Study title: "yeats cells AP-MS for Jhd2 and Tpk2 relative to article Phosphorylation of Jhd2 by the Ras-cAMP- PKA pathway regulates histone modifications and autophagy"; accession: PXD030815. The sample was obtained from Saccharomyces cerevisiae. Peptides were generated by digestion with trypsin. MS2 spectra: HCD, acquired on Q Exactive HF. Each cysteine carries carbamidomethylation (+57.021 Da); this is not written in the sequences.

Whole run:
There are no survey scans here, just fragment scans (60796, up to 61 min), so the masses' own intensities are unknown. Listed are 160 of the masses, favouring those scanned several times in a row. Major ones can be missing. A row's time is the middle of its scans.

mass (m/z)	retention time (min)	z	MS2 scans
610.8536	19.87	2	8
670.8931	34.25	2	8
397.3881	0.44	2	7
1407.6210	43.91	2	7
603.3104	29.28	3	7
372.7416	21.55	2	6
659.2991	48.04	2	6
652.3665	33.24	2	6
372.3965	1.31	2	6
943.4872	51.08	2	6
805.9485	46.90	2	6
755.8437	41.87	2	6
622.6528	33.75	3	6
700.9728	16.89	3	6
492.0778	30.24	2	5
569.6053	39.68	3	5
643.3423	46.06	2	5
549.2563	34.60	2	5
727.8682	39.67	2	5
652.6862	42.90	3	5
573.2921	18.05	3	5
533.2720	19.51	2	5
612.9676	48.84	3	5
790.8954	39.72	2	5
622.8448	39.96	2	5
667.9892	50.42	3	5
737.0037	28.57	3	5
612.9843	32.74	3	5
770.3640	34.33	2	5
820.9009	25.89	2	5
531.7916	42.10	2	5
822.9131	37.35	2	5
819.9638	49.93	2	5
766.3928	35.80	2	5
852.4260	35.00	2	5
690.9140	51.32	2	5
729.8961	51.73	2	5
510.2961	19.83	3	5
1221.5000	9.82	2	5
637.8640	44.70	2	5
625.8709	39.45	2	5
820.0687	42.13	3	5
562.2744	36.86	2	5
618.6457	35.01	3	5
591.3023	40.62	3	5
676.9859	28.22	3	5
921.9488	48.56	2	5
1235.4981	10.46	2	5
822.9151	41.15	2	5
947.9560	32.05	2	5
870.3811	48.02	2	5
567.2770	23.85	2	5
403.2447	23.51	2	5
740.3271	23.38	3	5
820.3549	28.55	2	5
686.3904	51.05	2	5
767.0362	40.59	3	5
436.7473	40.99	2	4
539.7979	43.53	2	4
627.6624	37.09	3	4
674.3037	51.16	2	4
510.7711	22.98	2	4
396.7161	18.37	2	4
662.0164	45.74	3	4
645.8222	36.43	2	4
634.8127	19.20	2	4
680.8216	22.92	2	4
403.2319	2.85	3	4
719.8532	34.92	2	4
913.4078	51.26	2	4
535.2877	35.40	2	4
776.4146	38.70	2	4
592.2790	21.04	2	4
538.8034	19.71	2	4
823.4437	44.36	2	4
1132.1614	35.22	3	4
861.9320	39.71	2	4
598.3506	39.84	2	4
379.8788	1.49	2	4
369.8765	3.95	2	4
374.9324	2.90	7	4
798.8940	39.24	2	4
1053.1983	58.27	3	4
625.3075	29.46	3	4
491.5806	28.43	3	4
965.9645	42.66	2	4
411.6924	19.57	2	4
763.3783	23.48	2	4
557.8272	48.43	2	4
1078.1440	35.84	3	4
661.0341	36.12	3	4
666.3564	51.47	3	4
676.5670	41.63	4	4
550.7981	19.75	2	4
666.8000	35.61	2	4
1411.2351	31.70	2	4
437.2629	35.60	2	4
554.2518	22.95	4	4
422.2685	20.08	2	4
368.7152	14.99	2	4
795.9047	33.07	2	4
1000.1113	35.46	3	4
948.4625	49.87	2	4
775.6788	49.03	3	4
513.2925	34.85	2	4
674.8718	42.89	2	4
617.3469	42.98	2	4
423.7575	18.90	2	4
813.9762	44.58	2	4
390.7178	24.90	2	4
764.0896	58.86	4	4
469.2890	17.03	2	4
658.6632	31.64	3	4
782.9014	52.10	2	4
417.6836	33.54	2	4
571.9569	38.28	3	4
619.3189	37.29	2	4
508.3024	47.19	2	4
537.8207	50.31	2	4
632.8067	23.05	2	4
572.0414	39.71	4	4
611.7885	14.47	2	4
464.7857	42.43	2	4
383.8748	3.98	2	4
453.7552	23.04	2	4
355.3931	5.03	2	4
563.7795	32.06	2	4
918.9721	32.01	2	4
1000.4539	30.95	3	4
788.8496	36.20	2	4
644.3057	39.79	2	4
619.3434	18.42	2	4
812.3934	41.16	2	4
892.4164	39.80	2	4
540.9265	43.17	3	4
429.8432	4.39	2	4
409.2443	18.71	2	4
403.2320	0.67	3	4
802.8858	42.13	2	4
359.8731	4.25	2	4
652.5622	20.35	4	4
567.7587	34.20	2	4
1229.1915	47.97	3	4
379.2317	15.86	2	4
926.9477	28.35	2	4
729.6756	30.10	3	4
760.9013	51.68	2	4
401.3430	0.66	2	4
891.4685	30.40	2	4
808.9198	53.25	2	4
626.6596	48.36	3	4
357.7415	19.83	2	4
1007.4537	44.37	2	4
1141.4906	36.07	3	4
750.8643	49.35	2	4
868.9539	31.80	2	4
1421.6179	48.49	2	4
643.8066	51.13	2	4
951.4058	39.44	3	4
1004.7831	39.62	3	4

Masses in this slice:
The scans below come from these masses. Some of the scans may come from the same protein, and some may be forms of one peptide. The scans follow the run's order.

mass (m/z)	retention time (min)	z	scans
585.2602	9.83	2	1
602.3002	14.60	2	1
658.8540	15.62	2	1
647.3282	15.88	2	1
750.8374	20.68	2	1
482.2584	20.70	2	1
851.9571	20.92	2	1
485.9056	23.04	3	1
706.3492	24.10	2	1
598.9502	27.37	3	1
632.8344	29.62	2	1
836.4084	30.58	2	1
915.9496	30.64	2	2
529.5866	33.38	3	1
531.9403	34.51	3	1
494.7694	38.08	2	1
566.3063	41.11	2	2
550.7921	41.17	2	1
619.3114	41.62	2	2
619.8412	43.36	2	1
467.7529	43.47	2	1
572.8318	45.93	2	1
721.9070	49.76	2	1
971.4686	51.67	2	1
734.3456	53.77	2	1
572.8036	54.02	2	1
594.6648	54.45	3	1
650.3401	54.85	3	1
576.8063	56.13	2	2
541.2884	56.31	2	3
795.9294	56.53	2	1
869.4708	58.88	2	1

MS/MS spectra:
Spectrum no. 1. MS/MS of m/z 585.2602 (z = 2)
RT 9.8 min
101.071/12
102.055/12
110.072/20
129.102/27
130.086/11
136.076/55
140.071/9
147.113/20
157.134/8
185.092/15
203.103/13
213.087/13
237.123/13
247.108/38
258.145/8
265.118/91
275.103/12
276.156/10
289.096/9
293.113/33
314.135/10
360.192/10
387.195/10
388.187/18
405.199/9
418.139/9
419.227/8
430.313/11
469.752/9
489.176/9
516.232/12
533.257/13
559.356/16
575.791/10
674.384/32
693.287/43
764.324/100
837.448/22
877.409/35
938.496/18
Ranked matches:
- EYIACQEEK: secure, 99%
Ions assigned:
  147.11 y1
  276.16 y2
  405.20 y3
  533.26 y4
  693.29 y5
  764.32 y6
  877.41 y7
  293.11 b2
  129.10 y1-H2O
  130.09 y1-NH3
  258.15 y2-H2O
  516.23 y4-NH3
  275.10 b2-H2O
  388.19 b3-H2O
  102.06 a1
  265.12 a2
  289.10 int. CQ
  418.14 int. CQE
  489.18 int. ACQE
  101.07 imm(Q)
  136.08 imm(Y)

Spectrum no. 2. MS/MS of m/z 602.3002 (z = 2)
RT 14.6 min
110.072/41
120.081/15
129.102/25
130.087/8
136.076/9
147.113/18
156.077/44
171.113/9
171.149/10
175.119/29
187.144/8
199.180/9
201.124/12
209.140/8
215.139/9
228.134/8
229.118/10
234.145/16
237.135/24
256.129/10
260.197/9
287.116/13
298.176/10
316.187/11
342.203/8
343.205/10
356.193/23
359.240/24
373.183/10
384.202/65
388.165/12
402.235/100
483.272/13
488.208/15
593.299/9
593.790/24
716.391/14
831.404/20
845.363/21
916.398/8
Ranked matches:
- RTDDLEDALR: secure, 99%
Ions assigned:
  175.12 y1
  359.24 y3
  716.39 y6
  373.18 b3
  488.21 b4
  845.36 b7
  916.40 b8
  593.30 p-H2O^2+
  593.79 p-NH3^2+

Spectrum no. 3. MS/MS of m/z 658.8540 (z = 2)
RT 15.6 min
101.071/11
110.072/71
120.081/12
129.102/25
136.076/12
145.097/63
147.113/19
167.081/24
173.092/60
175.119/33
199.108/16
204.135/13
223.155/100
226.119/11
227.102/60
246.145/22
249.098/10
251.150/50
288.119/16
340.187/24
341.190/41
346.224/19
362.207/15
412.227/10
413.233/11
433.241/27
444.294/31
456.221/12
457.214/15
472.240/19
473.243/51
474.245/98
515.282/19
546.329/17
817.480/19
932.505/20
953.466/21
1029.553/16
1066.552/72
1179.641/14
Ranked matches:
- HIISGSYDGIVR: probable, 85%
- another sequence or form: outside chance, 15%
Ions assigned:
  175.12 y1
  444.29 y4
  953.47 y9
  1066.55 y10
  1179.64 y11
  251.15 b2
  346.22 b3-H2O
  223.16 a2
  110.07 imm(H)
  136.08 imm(Y)

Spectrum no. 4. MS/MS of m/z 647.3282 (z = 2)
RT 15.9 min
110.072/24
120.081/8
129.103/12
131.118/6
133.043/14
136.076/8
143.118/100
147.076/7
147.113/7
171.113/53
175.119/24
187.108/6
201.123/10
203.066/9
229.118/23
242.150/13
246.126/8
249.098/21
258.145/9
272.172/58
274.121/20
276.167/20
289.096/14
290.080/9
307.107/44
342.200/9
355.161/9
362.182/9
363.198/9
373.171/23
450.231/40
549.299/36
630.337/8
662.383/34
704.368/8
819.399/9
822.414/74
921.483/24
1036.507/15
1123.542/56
Ranked matches:
- AVSDVCLVSSTR: secure, 99%
Ions assigned:
  175.12 y1
  276.17 y2
  363.20 y3
  450.23 y4
  549.30 y5
  662.38 y6
  822.41 y7
  921.48 y8
  1036.51 y9
  1123.54 y10
  171.11 b2
  258.15 b3
  373.17 b4
  355.16 b4-H2O
  143.12 a2
  187.11 int. VS
  203.07 int. SD
  246.13 int. CL-CO
  274.12 int. CL
  133.04 imm(C(cam))

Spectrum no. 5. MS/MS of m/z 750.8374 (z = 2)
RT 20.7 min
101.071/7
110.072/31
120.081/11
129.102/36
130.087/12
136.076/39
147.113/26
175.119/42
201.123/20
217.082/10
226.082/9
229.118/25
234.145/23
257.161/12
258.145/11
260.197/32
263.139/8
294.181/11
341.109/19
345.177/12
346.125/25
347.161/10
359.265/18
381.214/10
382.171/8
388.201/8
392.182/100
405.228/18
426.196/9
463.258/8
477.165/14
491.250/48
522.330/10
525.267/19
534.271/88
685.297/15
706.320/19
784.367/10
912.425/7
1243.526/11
Ranked matches:
- SGLSDEQVMEYSR: secure, 99%
Ions assigned:
  175.12 y1
  685.30 y5
  784.37 y6
  912.43 y7
  1243.53 y10
  258.15 b3
  345.18 b4
  101.07 imm(Q)
  136.08 imm(Y)

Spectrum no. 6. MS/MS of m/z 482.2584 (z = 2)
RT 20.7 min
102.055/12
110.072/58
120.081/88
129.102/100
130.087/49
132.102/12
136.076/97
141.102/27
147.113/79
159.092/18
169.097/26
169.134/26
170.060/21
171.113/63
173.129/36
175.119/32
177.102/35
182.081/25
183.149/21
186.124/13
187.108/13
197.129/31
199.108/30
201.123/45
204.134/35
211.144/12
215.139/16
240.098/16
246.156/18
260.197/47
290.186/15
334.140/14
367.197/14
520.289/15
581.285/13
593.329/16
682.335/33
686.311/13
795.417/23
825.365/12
Ranked matches:
- QEIFADIK: probable, 85%
- another sequence or form: outside chance, 15%
Ions assigned:
  147.11 y1
  260.20 y2
  593.33 y5
  129.10 y1-H2O
  130.09 y1-NH3
  240.10 b2-H2O
  686.31 b6-H2O
  334.14 int. FAD
  102.06 imm(E)
  120.08 imm(F)

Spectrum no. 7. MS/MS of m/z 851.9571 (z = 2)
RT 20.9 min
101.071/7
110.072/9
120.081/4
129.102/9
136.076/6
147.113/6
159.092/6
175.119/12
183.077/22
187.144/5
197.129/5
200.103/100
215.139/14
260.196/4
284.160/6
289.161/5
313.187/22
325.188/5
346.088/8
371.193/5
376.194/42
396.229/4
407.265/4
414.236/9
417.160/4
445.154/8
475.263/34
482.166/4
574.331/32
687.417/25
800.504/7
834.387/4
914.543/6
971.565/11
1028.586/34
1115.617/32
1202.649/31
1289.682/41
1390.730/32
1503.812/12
Ranked matches:
- AQLTSSSGGNIIVVSNR: secure, 99%
Ions assigned:
  175.12 y1
  289.16 y2
  376.19 y3
  475.26 y4
  574.33 y5
  687.42 y6
  800.50 y7
  914.54 y8
  971.57 y9
  1028.59 y10
  1115.62 y11
  1202.65 y12
  1289.68 y13
  1390.73 y14
  1503.81 y15
  200.10 b2
  313.19 b3
  414.24 b4
  183.08 b2-NH3
  396.23 b4-H2O
  187.14 int. LT-CO
  197.13 int. LT-H2O
  215.14 int. LT
  101.07 imm(Q)

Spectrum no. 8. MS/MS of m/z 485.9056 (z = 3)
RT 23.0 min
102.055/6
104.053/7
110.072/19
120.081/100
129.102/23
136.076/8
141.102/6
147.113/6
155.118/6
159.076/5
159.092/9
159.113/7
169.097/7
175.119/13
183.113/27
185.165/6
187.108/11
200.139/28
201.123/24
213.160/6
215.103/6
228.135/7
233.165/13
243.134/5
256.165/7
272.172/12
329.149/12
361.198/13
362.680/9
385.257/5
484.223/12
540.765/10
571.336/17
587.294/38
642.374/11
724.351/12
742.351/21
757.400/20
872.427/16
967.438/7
Ranked matches:
- EVFLNEHPEWR: secure, 99%
Ions assigned:
  175.12 y1
  361.20 y2
  587.29 y4
  724.35 y5
  362.68 y5^2+
  967.44 y7
  484.22 y7^2+
  540.77 y8^2+
  102.06 a1
  201.12 a2
  200.14 int. LN-CO
  228.14 int. LN
  110.07 imm(H)
  120.08 imm(F)
  159.09 imm(W)

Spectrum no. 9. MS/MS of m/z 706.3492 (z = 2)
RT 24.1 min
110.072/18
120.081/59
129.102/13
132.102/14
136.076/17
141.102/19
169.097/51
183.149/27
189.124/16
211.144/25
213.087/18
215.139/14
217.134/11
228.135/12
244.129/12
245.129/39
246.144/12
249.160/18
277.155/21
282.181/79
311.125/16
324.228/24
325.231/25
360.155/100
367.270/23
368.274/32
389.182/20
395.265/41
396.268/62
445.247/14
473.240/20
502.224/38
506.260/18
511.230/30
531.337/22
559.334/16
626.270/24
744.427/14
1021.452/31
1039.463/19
Ranked matches:
- HQVCTPGGTTIAGL: favoured, 70%
- another sequence or form: outside chance, 30%
Ions assigned:
  132.10 y1
  189.12 y2
  626.27 b5
  1039.46 b10
  1021.45 b10-H2O
  511.23 b10-H2O^2+
  110.07 imm(H)

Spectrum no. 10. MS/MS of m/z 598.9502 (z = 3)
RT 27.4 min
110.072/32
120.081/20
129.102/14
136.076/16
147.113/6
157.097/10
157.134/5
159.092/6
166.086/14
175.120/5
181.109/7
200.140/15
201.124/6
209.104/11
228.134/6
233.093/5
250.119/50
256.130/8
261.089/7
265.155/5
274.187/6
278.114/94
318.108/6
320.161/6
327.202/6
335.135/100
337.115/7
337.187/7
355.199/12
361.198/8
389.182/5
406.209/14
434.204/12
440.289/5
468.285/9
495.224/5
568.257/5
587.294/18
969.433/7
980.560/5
Relative to scan 8, this peptide measures about 339.13 Da heavier. Recurring here: that scan's y1, y2 and y4.
Ranked matches:
- HAMEVFLNEHPEWR: favoured, 75%
- another sequence or form: outside chance, 25%
Ions assigned:
  175.12 y1
  361.20 y2
  587.29 y4
  209.10 b2
  568.26 b5
  181.11 a2
  110.07 imm(H)
  120.08 imm(F)
  159.09 imm(W)

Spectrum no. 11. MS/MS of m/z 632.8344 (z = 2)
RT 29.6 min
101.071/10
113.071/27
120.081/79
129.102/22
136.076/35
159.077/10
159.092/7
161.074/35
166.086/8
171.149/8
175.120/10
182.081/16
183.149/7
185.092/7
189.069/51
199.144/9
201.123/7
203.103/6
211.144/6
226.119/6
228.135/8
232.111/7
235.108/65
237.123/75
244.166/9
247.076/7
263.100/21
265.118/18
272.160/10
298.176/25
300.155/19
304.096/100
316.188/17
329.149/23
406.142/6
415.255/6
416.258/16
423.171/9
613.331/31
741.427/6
Ranked matches: not identified

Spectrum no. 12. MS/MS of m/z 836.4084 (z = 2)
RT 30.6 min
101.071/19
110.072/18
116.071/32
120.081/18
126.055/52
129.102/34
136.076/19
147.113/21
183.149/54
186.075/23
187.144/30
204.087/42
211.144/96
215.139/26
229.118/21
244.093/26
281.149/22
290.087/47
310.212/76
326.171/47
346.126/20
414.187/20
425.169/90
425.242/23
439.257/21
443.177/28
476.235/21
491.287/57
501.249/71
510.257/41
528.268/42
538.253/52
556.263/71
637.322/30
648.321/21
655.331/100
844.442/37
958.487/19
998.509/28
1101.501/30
Ranked matches:
- TIDQLSQYTSTVCR: uncertain, 45%
- another sequence or form: uncertain, 55%
Ions assigned:
  1101.50 y9
  215.14 b2
  187.14 a2
  101.07 imm(Q)
  136.08 imm(Y)

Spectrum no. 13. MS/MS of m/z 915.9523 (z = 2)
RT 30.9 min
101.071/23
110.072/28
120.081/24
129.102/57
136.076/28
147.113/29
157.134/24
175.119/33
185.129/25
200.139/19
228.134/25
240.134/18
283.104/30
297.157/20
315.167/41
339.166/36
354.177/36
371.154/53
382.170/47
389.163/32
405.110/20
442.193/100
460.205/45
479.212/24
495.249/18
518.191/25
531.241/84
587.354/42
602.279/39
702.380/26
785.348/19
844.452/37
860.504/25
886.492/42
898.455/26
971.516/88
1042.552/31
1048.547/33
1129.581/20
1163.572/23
Ranked matches: none found

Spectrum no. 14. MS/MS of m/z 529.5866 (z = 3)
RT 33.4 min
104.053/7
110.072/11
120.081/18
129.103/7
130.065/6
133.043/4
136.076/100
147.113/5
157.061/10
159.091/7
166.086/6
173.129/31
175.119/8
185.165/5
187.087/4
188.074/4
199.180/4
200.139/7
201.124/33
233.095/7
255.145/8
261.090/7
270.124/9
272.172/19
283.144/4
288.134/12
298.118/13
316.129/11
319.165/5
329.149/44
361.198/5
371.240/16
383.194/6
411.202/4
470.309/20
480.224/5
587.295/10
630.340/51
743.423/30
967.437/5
Compared with scan 8, this peptide measures about 131.04 Da heavier. Shared peaks include that scan's y1, y2, y4 and y7.
Ranked matches:
- MEVFLNEHPEWR: favoured, 75%
- another sequence or form: outside chance, 25%
Ions assigned:
  175.12 y1
  361.20 y2
  587.30 y4
  967.44 y7
  261.09 b2
  233.10 a2
  104.05 imm(M)
  110.07 imm(H)
  120.08 imm(F)
  159.09 imm(W)

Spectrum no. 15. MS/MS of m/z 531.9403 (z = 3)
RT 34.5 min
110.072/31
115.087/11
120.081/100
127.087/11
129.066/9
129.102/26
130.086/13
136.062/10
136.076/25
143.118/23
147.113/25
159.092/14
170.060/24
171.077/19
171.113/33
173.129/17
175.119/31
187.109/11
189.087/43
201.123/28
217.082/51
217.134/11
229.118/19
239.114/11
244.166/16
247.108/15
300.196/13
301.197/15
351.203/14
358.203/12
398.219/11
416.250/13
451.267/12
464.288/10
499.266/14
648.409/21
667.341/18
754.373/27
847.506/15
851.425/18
Ranked matches:
- FLHTPFPSSEIYR: secure, 99%
Ions assigned:
  175.12 y1
  451.27 y3
  667.34 y5
  754.37 y6
  851.43 y7
  398.22 b3
  499.27 b4
  110.07 imm(H)
  120.08 imm(F)
  136.08 imm(Y)

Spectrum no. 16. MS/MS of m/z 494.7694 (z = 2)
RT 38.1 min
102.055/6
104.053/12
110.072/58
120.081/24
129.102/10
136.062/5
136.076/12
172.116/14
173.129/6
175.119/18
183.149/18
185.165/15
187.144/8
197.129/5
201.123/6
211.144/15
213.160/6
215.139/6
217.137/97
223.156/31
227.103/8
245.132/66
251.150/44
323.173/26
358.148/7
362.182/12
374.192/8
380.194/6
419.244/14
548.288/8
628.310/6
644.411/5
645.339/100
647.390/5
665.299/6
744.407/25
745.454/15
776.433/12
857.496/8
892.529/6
Ranked matches:
- MLVPEMLR: secure, 99%
Ions assigned:
  175.12 y1
  419.24 y3
  548.29 y4
  645.34 y5
  323.17 y5^2+
  744.41 y6
  857.50 y7
  245.13 b2
  628.31 y5-NH3
  217.14 a2
  185.17 int. LV-CO
  197.13 int. VP
  213.16 int. LV
  227.10 int. PE
  102.06 imm(E)
  104.05 imm(M)

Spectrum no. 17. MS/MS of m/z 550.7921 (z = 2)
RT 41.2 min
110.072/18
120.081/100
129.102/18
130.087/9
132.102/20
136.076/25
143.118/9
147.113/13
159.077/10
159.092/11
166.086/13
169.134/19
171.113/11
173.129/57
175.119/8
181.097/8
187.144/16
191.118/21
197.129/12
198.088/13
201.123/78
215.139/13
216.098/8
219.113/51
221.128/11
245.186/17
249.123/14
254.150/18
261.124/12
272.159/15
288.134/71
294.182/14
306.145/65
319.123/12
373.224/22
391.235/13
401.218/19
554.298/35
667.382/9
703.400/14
Ranked matches:
- AGSAFIPYFK: probable, 90%
Ions assigned:
  147.11 y1
  294.18 y2
  554.30 y4
  667.38 y5
  216.10 b3
  129.10 y1-H2O
  130.09 y1-NH3
  198.09 b3-H2O
  288.13 int. SAF-H2O
  306.15 int. SAF
  120.08 imm(F)
  136.08 imm(Y)

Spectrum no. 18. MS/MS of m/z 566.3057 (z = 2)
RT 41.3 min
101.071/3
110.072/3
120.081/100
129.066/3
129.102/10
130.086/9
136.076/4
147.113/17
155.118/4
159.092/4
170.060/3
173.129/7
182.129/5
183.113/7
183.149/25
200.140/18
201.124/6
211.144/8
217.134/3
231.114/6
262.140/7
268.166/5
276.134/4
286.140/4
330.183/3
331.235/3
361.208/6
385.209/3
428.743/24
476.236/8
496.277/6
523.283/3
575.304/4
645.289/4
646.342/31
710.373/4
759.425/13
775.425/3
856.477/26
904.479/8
Ranked matches:
- GAFPIGIDVDK: secure, 99%
Ions assigned:
  147.11 y1
  262.14 y2
  361.21 y3
  476.24 y4
  646.34 y6
  759.43 y7
  856.48 y8
  428.74 y8^2+
  129.07 b2
  276.13 b3
  129.10 y1-H2O
  130.09 y1-NH3
  101.07 a2
  183.15 int. PI-CO
  211.14 int. PI
  268.17 int. PIG
  286.14 int. GID
  385.21 int. GIDV
  496.28 int. PIGID
  120.08 imm(F)

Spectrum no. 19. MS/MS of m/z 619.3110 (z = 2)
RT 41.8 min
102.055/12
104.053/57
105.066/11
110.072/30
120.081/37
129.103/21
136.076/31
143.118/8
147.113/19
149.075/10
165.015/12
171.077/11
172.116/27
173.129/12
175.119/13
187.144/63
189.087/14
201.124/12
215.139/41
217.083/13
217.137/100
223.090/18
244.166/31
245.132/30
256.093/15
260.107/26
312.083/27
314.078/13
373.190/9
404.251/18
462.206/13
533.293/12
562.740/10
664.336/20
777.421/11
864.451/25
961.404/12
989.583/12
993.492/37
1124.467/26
Ranked matches:
- MLESLMESGLK: secure, 99%
Ions assigned:
  147.11 y1
  404.25 y4
  533.29 y5
  664.34 y6
  777.42 y7
  864.45 y8
  993.49 y9
  245.13 b2
  129.10 y1-H2O
  217.14 a2
  102.06 imm(E)
  104.05 imm(M)

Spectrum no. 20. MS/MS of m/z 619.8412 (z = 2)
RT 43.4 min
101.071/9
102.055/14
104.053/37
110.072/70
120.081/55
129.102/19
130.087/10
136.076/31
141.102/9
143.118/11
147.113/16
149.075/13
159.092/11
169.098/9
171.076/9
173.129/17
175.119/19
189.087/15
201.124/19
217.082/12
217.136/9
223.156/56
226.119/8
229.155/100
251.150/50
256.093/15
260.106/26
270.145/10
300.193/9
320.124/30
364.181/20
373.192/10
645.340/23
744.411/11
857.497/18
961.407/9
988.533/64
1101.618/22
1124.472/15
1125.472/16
Compared with scan 16, this peptide measures about 250.14 Da heavier. Recurring here: that scan's y1, y5, y6 and y7.
Ranked matches:
- HLMLVPEMLR: secure, 99%
Ions assigned:
  175.12 y1
  645.34 y5
  744.41 y6
  857.50 y7
  988.53 y8
  1101.62 y9
  251.15 b2
  364.18 b3-H2O
  223.16 a2
  102.06 imm(E)
  104.05 imm(M)
  110.07 imm(H)

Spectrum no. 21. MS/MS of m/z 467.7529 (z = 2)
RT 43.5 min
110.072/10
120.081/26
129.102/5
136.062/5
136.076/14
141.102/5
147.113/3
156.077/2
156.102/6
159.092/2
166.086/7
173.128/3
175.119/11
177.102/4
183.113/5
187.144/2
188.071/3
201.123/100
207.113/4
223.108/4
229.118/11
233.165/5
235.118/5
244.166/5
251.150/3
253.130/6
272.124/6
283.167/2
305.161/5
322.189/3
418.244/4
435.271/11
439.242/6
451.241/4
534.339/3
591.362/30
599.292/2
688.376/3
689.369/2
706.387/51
Ranked matches:
- DIDGVLFR: secure, 99%
Ions assigned:
  175.12 y1
  322.19 y2
  435.27 y3
  534.34 y4
  591.36 y5
  706.39 y6
  229.12 b2
  305.16 y2-NH3
  418.24 y3-NH3
  688.38 y6-H2O
  201.12 a2
  272.12 int. DGV
  120.08 imm(F)

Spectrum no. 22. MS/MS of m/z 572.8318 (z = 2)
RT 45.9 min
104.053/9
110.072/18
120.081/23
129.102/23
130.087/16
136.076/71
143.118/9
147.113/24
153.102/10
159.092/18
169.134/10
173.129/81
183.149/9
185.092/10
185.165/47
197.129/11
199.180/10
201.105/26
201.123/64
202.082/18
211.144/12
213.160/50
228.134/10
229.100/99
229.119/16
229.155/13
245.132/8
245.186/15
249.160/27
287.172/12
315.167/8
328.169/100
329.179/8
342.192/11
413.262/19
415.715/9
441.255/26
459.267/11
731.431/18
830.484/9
Ranked matches:
- SGGLVTALEGLK: favoured, 80%
- another sequence or form: outside chance, 20%
Ions assigned:
  147.11 y1
  731.43 y7
  202.08 b3
  315.17 b4
  129.10 y1-H2O
  130.09 y1-NH3
  287.17 a4

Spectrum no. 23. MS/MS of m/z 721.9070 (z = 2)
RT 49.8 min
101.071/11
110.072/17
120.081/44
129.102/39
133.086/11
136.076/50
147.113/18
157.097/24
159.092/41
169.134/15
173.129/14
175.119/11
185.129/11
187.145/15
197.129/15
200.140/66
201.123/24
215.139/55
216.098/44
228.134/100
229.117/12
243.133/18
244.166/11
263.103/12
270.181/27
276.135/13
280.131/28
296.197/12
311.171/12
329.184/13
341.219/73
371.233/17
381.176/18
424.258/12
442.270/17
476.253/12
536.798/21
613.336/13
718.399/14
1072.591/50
Ranked matches:
- GVLTPSAVSEELIK: favoured, 75%
- another sequence or form: outside chance, 25%
Ions assigned:
  147.11 y1
  718.40 y6
  1072.59 y10
  536.80 y10^2+
  157.10 b2
  270.18 b3
  371.23 b4
  129.10 a2

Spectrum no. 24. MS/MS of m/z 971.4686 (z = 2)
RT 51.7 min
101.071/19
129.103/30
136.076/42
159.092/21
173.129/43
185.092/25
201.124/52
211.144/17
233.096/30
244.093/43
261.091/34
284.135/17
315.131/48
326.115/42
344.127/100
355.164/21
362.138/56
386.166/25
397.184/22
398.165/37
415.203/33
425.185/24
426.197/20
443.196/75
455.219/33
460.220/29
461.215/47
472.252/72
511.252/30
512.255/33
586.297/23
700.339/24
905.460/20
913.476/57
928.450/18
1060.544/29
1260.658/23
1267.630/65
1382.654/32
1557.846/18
Ranked matches:
- EMTVVDPLEDINNPNNK: secure, 99%
Ions assigned:
  472.25 y4
  586.30 y5
  700.34 y6
  928.45 y8
  1267.63 y11
  1382.65 y12
  261.09 b2
  362.14 b3
  129.10 y1-H2O
  344.13 b3-H2O
  443.20 b4-H2O
  233.10 a2
  173.13 int. TV-CO
  201.12 int. TV
  211.14 int. PL

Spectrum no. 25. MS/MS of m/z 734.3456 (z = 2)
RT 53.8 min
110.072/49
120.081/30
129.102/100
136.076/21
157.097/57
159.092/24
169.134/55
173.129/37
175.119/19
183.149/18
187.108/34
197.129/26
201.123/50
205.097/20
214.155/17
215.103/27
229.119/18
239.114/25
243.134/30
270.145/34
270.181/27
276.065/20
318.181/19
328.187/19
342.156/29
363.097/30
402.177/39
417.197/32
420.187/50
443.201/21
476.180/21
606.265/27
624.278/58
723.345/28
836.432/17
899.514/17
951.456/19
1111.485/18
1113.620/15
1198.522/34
Ranked matches:
- GVLSCDLVGFHTY: probable, 90%
Ions assigned:
  420.19 y3
  624.28 y5
  723.35 y6
  836.43 y7
  951.46 y8
  1111.49 y9
  1198.52 y10
  157.10 b2
  270.18 b3
  402.18 y3-H2O
  606.27 y5-H2O
  129.10 a2
  173.13 int. LS-CO
  201.12 int. LS
  205.10 int. GF
  229.12 int. DL
  239.11 int. HT
  276.07 int. CD
  328.19 int. DLV
  342.16 int. GFH
  363.10 int. SCD
  443.20 int. GFHT
  476.18 int. LSCD
  110.07 imm(H)
  120.08 imm(F)
  136.08 imm(Y)

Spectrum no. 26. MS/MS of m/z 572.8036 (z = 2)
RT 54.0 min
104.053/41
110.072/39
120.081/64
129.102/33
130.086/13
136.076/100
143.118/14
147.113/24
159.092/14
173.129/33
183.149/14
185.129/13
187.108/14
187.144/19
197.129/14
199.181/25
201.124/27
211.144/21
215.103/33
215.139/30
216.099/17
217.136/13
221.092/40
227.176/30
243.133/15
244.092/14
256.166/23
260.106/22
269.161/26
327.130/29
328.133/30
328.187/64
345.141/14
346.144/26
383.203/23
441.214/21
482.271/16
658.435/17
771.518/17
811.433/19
Ranked matches:
- YGLSEIVNHL: probable, 90%
Ions assigned:
  269.16 y2
  383.20 y3
  482.27 y4
  811.43 y7
  221.09 b2
  110.07 imm(H)
  136.08 imm(Y)

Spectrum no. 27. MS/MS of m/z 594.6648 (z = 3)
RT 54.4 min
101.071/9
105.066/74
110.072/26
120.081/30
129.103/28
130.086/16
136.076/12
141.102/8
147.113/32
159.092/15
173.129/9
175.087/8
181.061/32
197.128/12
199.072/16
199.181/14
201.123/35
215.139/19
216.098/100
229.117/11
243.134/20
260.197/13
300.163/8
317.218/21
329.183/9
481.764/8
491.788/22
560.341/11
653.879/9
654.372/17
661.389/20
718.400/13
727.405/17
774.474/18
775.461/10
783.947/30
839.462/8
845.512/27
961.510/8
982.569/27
Ranked matches:
- SQLEQTLHAITSGVGLK: secure, 99%
Ions assigned:
  147.11 y1
  260.20 y2
  317.22 y3
  560.34 y6
  661.39 y7
  774.47 y8
  845.51 y9
  982.57 y10
  491.79 y10^2+
  727.41 y14^2+
  783.95 y15^2+
  216.10 b2
  329.18 b3
  129.10 y1-H2O
  130.09 y1-NH3
  653.88 y13-H2O^2+
  654.37 y13-NH3^2+
  718.40 y14-H2O^2+
  839.46 y16-NH3^2+
  199.07 b2-NH3
  197.13 int. TL-H2O
  215.14 int. TL
  243.13 int. LE
  101.07 imm(Q)
  110.07 imm(H)

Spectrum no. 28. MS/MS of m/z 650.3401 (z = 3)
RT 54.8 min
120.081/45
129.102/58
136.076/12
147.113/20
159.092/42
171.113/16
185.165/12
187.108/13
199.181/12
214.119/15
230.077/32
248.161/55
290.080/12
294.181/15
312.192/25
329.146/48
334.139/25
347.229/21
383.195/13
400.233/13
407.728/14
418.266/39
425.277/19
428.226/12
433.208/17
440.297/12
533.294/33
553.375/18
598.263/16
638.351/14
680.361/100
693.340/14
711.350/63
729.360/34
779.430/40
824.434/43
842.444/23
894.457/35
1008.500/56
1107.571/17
Ranked matches:
- ECKPTLIVNDVFDAVTK: secure, 99%
Ions assigned:
  147.11 y1
  248.16 y2
  347.23 y3
  418.27 y4
  533.29 y5
  680.36 y6
  779.43 y7
  894.46 y8
  1008.50 y9
  1107.57 y10
  290.08 b2
  729.36 b6
  842.44 b7
  129.10 y1-H2O
  598.26 b5-H2O
  711.35 b6-H2O
  824.43 b7-H2O
  171.11 int. AV
  214.12 int. VN
  230.08 int. ND
  294.18 int. PTL-H2O
  312.19 int. PTL
  329.15 int. VND
  334.14 int. FDA
  425.28 int. PTLI
  433.21 int. VFDA
  120.08 imm(F)

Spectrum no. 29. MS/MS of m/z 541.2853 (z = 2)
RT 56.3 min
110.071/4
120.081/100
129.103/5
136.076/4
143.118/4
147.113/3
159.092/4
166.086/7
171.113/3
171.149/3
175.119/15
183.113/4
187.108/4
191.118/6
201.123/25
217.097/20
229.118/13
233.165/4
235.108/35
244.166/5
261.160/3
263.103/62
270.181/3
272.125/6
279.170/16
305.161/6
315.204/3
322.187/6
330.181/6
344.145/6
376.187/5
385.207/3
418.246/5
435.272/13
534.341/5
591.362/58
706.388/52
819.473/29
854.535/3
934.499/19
Against scan 21, this peptide measures about 147.06 Da heavier. Recurring here: that scan's y1, y2, y3, y4, y5 and y6. Shifted by that mass: that scan's b2 to 376.19 (b3 here).
Ranked matches:
- FDIDGVLFR: secure, 99%
Ions assigned:
  175.12 y1
  322.19 y2
  435.27 y3
  534.34 y4
  591.36 y5
  706.39 y6
  819.47 y7
  934.50 y8
  263.10 b2
  376.19 b3
  305.16 y2-NH3
  418.25 y3-NH3
  235.11 a2
  201.12 int. DI-CO
  229.12 int. DI
  233.17 int. LF-CO
  261.16 int. LF
  270.18 int. GVL
  272.13 int. DGV
  344.15 int. DID
  385.21 int. IDGV
  120.08 imm(F)

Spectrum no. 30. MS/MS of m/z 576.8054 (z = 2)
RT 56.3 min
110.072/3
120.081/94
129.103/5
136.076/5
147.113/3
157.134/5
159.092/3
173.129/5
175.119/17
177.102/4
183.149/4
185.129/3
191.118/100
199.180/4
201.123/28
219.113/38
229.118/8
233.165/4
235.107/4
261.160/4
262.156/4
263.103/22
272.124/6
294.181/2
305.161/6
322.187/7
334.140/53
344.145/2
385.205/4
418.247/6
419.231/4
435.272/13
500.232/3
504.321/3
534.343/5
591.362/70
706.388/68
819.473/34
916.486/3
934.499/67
Compared with scan 29, the neutral mass is about 71.04 Da heavier. Shared peaks include scan 29's y1, y2, y3, y4, y5, y6, y7 and y8. Moved by the same mass: scan 29's b2 to 334.14 (b3 here).
Ranked matches:
- AFDIDGVLFR: secure, 99%
Ions assigned:
  175.12 y1
  322.19 y2
  435.27 y3
  534.34 y4
  591.36 y5
  706.39 y6
  819.47 y7
  934.50 y8
  219.11 b2
  334.14 b3
  305.16 y2-NH3
  418.25 y3-NH3
  916.49 y8-H2O
  191.12 a2
  201.12 int. DI-CO
  229.12 int. DI
  233.17 int. LF-CO
  235.11 int. FD-CO
  261.16 int. LF
  263.10 int. FD
  272.12 int. DGV
  344.15 int. DID
  385.21 int. IDGV
  120.08 imm(F)

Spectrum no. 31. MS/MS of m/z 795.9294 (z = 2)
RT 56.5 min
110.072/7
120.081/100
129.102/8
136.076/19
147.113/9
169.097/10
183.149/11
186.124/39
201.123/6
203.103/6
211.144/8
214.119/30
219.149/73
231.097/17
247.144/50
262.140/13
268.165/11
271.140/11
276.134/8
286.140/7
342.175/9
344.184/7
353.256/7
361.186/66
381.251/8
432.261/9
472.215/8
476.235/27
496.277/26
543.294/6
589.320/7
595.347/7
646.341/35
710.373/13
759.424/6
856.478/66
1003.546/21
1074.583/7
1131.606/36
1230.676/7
Relative to scan 18, the neutral mass is about 459.25 Da heavier. Shared peaks include scan 18's y1, y2, y4, y6, y7 and y8.
Ranked matches:
- FVNVGAFPIGIDVDK: secure, 99%
Ions assigned:
  147.11 y1
  262.14 y2
  476.24 y4
  589.32 y5
  646.34 y6
  759.42 y7
  856.48 y8
  1003.55 y9
  1074.58 y10
  1131.61 y11
  247.14 b2
  361.19 b3
  129.10 y1-H2O
  344.18 y3-NH3
  219.15 a2
  183.15 int. PI-CO
  186.12 int. VN-CO
  211.14 int. PI
  214.12 int. VN
  268.17 int. PIG
  271.14 int. NVG
  276.13 int. GAF
  286.14 int. GID
  342.18 int. NVGA
  381.25 int. PIGI
  496.28 int. PIGID
  595.35 int. PIGIDV
  120.08 imm(F)

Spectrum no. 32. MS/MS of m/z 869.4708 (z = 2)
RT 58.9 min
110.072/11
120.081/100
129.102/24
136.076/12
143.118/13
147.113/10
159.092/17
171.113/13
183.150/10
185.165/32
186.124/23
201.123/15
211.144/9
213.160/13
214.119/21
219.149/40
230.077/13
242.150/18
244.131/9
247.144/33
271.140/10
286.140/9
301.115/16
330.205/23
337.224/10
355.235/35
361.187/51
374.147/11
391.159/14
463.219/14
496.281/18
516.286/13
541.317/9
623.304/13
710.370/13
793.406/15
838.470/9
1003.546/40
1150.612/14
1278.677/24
Compared with scan 31, the neutral mass is about 147.08 Da heavier. Shared peaks include that scan's b2 and b3. Moved by the same mass: scan 31's y4 to 623.30 (y5 here), y6 to 793.41 (y7 here), y8 to 1003.55 (y9 here), y9 to 1150.61 (y10 here), y11 to 1278.68 (y12 here).
Ranked matches:
- FVNVGAFPIGIDVDKF: probable, 85%
- another sequence or form: outside chance, 15%
Ions assigned:
  623.30 y5
  793.41 y7
  1003.55 y9
  1150.61 y10
  1278.68 y12
  247.14 b2
  361.19 b3
  219.15 a2
  143.12 int. IG-CO
  171.11 int. IG
  183.15 int. PI-CO
  186.12 int. VN-CO
  211.14 int. PI
  214.12 int. VN
  244.13 int. DK
  271.14 int. NVG
  286.14 int. GID
  496.28 int. PIGID
  120.08 imm(F)

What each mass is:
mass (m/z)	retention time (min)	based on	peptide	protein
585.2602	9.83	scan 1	EYIACQEEK	TPS1
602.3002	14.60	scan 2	RTDDLEDALR	GCN3
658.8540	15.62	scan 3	HIISGSYDGIVR	YTM1
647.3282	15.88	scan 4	AVSDVCLVSSTR	TPS1
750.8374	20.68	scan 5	SGLSDEQVMEYSR	YKR070W
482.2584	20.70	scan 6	QEIFADIK	RPF1
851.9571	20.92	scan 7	AQLTSSSGGNIIVVSNR	TPS1
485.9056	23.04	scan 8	EVFLNEHPEWR	TPS1
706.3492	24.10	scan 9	HQVCTPGGTTIAGL (uncertain)	PRO3, if the peptide is right
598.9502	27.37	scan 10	HAMEVFLNEHPEWR (uncertain)	TPS1, if the peptide is right
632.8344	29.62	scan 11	unlabelled	-
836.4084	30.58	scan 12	TIDQLSQYTSTVCR (only a guess)	PRO3, if the peptide is right
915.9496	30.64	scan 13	unlabelled	-
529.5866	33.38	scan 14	MEVFLNEHPEWR (uncertain)	TPS1, if the peptide is right
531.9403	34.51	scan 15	FLHTPFPSSEIYR	TPS1
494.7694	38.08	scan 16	MLVPEMLR	TPS1
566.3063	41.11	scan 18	GAFPIGIDVDK	TPS1
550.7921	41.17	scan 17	AGSAFIPYFK	KAP123
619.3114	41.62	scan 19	MLESLMESGLK	PRO3
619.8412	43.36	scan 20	HLMLVPEMLR	TPS1
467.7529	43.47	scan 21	DIDGVLFR	YKR070W
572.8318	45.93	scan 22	SGGLVTALEGLK (uncertain)	TPS1, if the peptide is right
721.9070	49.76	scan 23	GVLTPSAVSEELIK (uncertain)	GCN3, if the peptide is right
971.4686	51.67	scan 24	EMTVVDPLEDINNPNNK	YTM1
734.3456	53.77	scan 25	GVLSCDLVGFHTY	TPS1
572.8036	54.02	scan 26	YGLSEIVNHL	YTM1
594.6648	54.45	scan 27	SQLEQTLHAITSGVGLK	KAP123
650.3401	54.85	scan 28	ECKPTLIVNDVFDAVTK	YKR070W
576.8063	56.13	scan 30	AFDIDGVLFR	YKR070W
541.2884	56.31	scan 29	FDIDGVLFR	YKR070W
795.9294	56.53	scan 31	FVNVGAFPIGIDVDK	TPS1
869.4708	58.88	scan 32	FVNVGAFPIGIDVDKF	TPS1

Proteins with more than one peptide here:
- Scans 1, 4, 7, 8, 15, 16, 18, 20, 25, 31 and 32: 11 peptides of Alpha,alpha-trehalose-phosphate synthase [UDP-forming] 56 kDa subunit (TPS1, Q00764). These scans cover residues 8-24, 158-167, 183-195, 206-218, 247-262, 308-318, 380-391 and 400-408 of its 495 residues. Scans 10, 14 and 22 may belong here too.
- Scans 3, 24 and 26: 3 peptides of Ribosome biogenesis protein YTM1 (YTM1, Q12024). These scans cover residues 37-46, 117-128 and 240-256 of its 460 residues.
- Scans 5, 21, 28, 29 and 30: 5 peptides of Mitochondrial hydrolase YKR070W (YKR070W, P36151). These scans cover residues 17-26, 133-145 and 330-346 of its 352 residues.
- Scans 17 and 27: 2 peptides of Importin subunit beta-4 (KAP123, P40069). These scans cover residues 7-23 and 513-522 of its 1113 residues.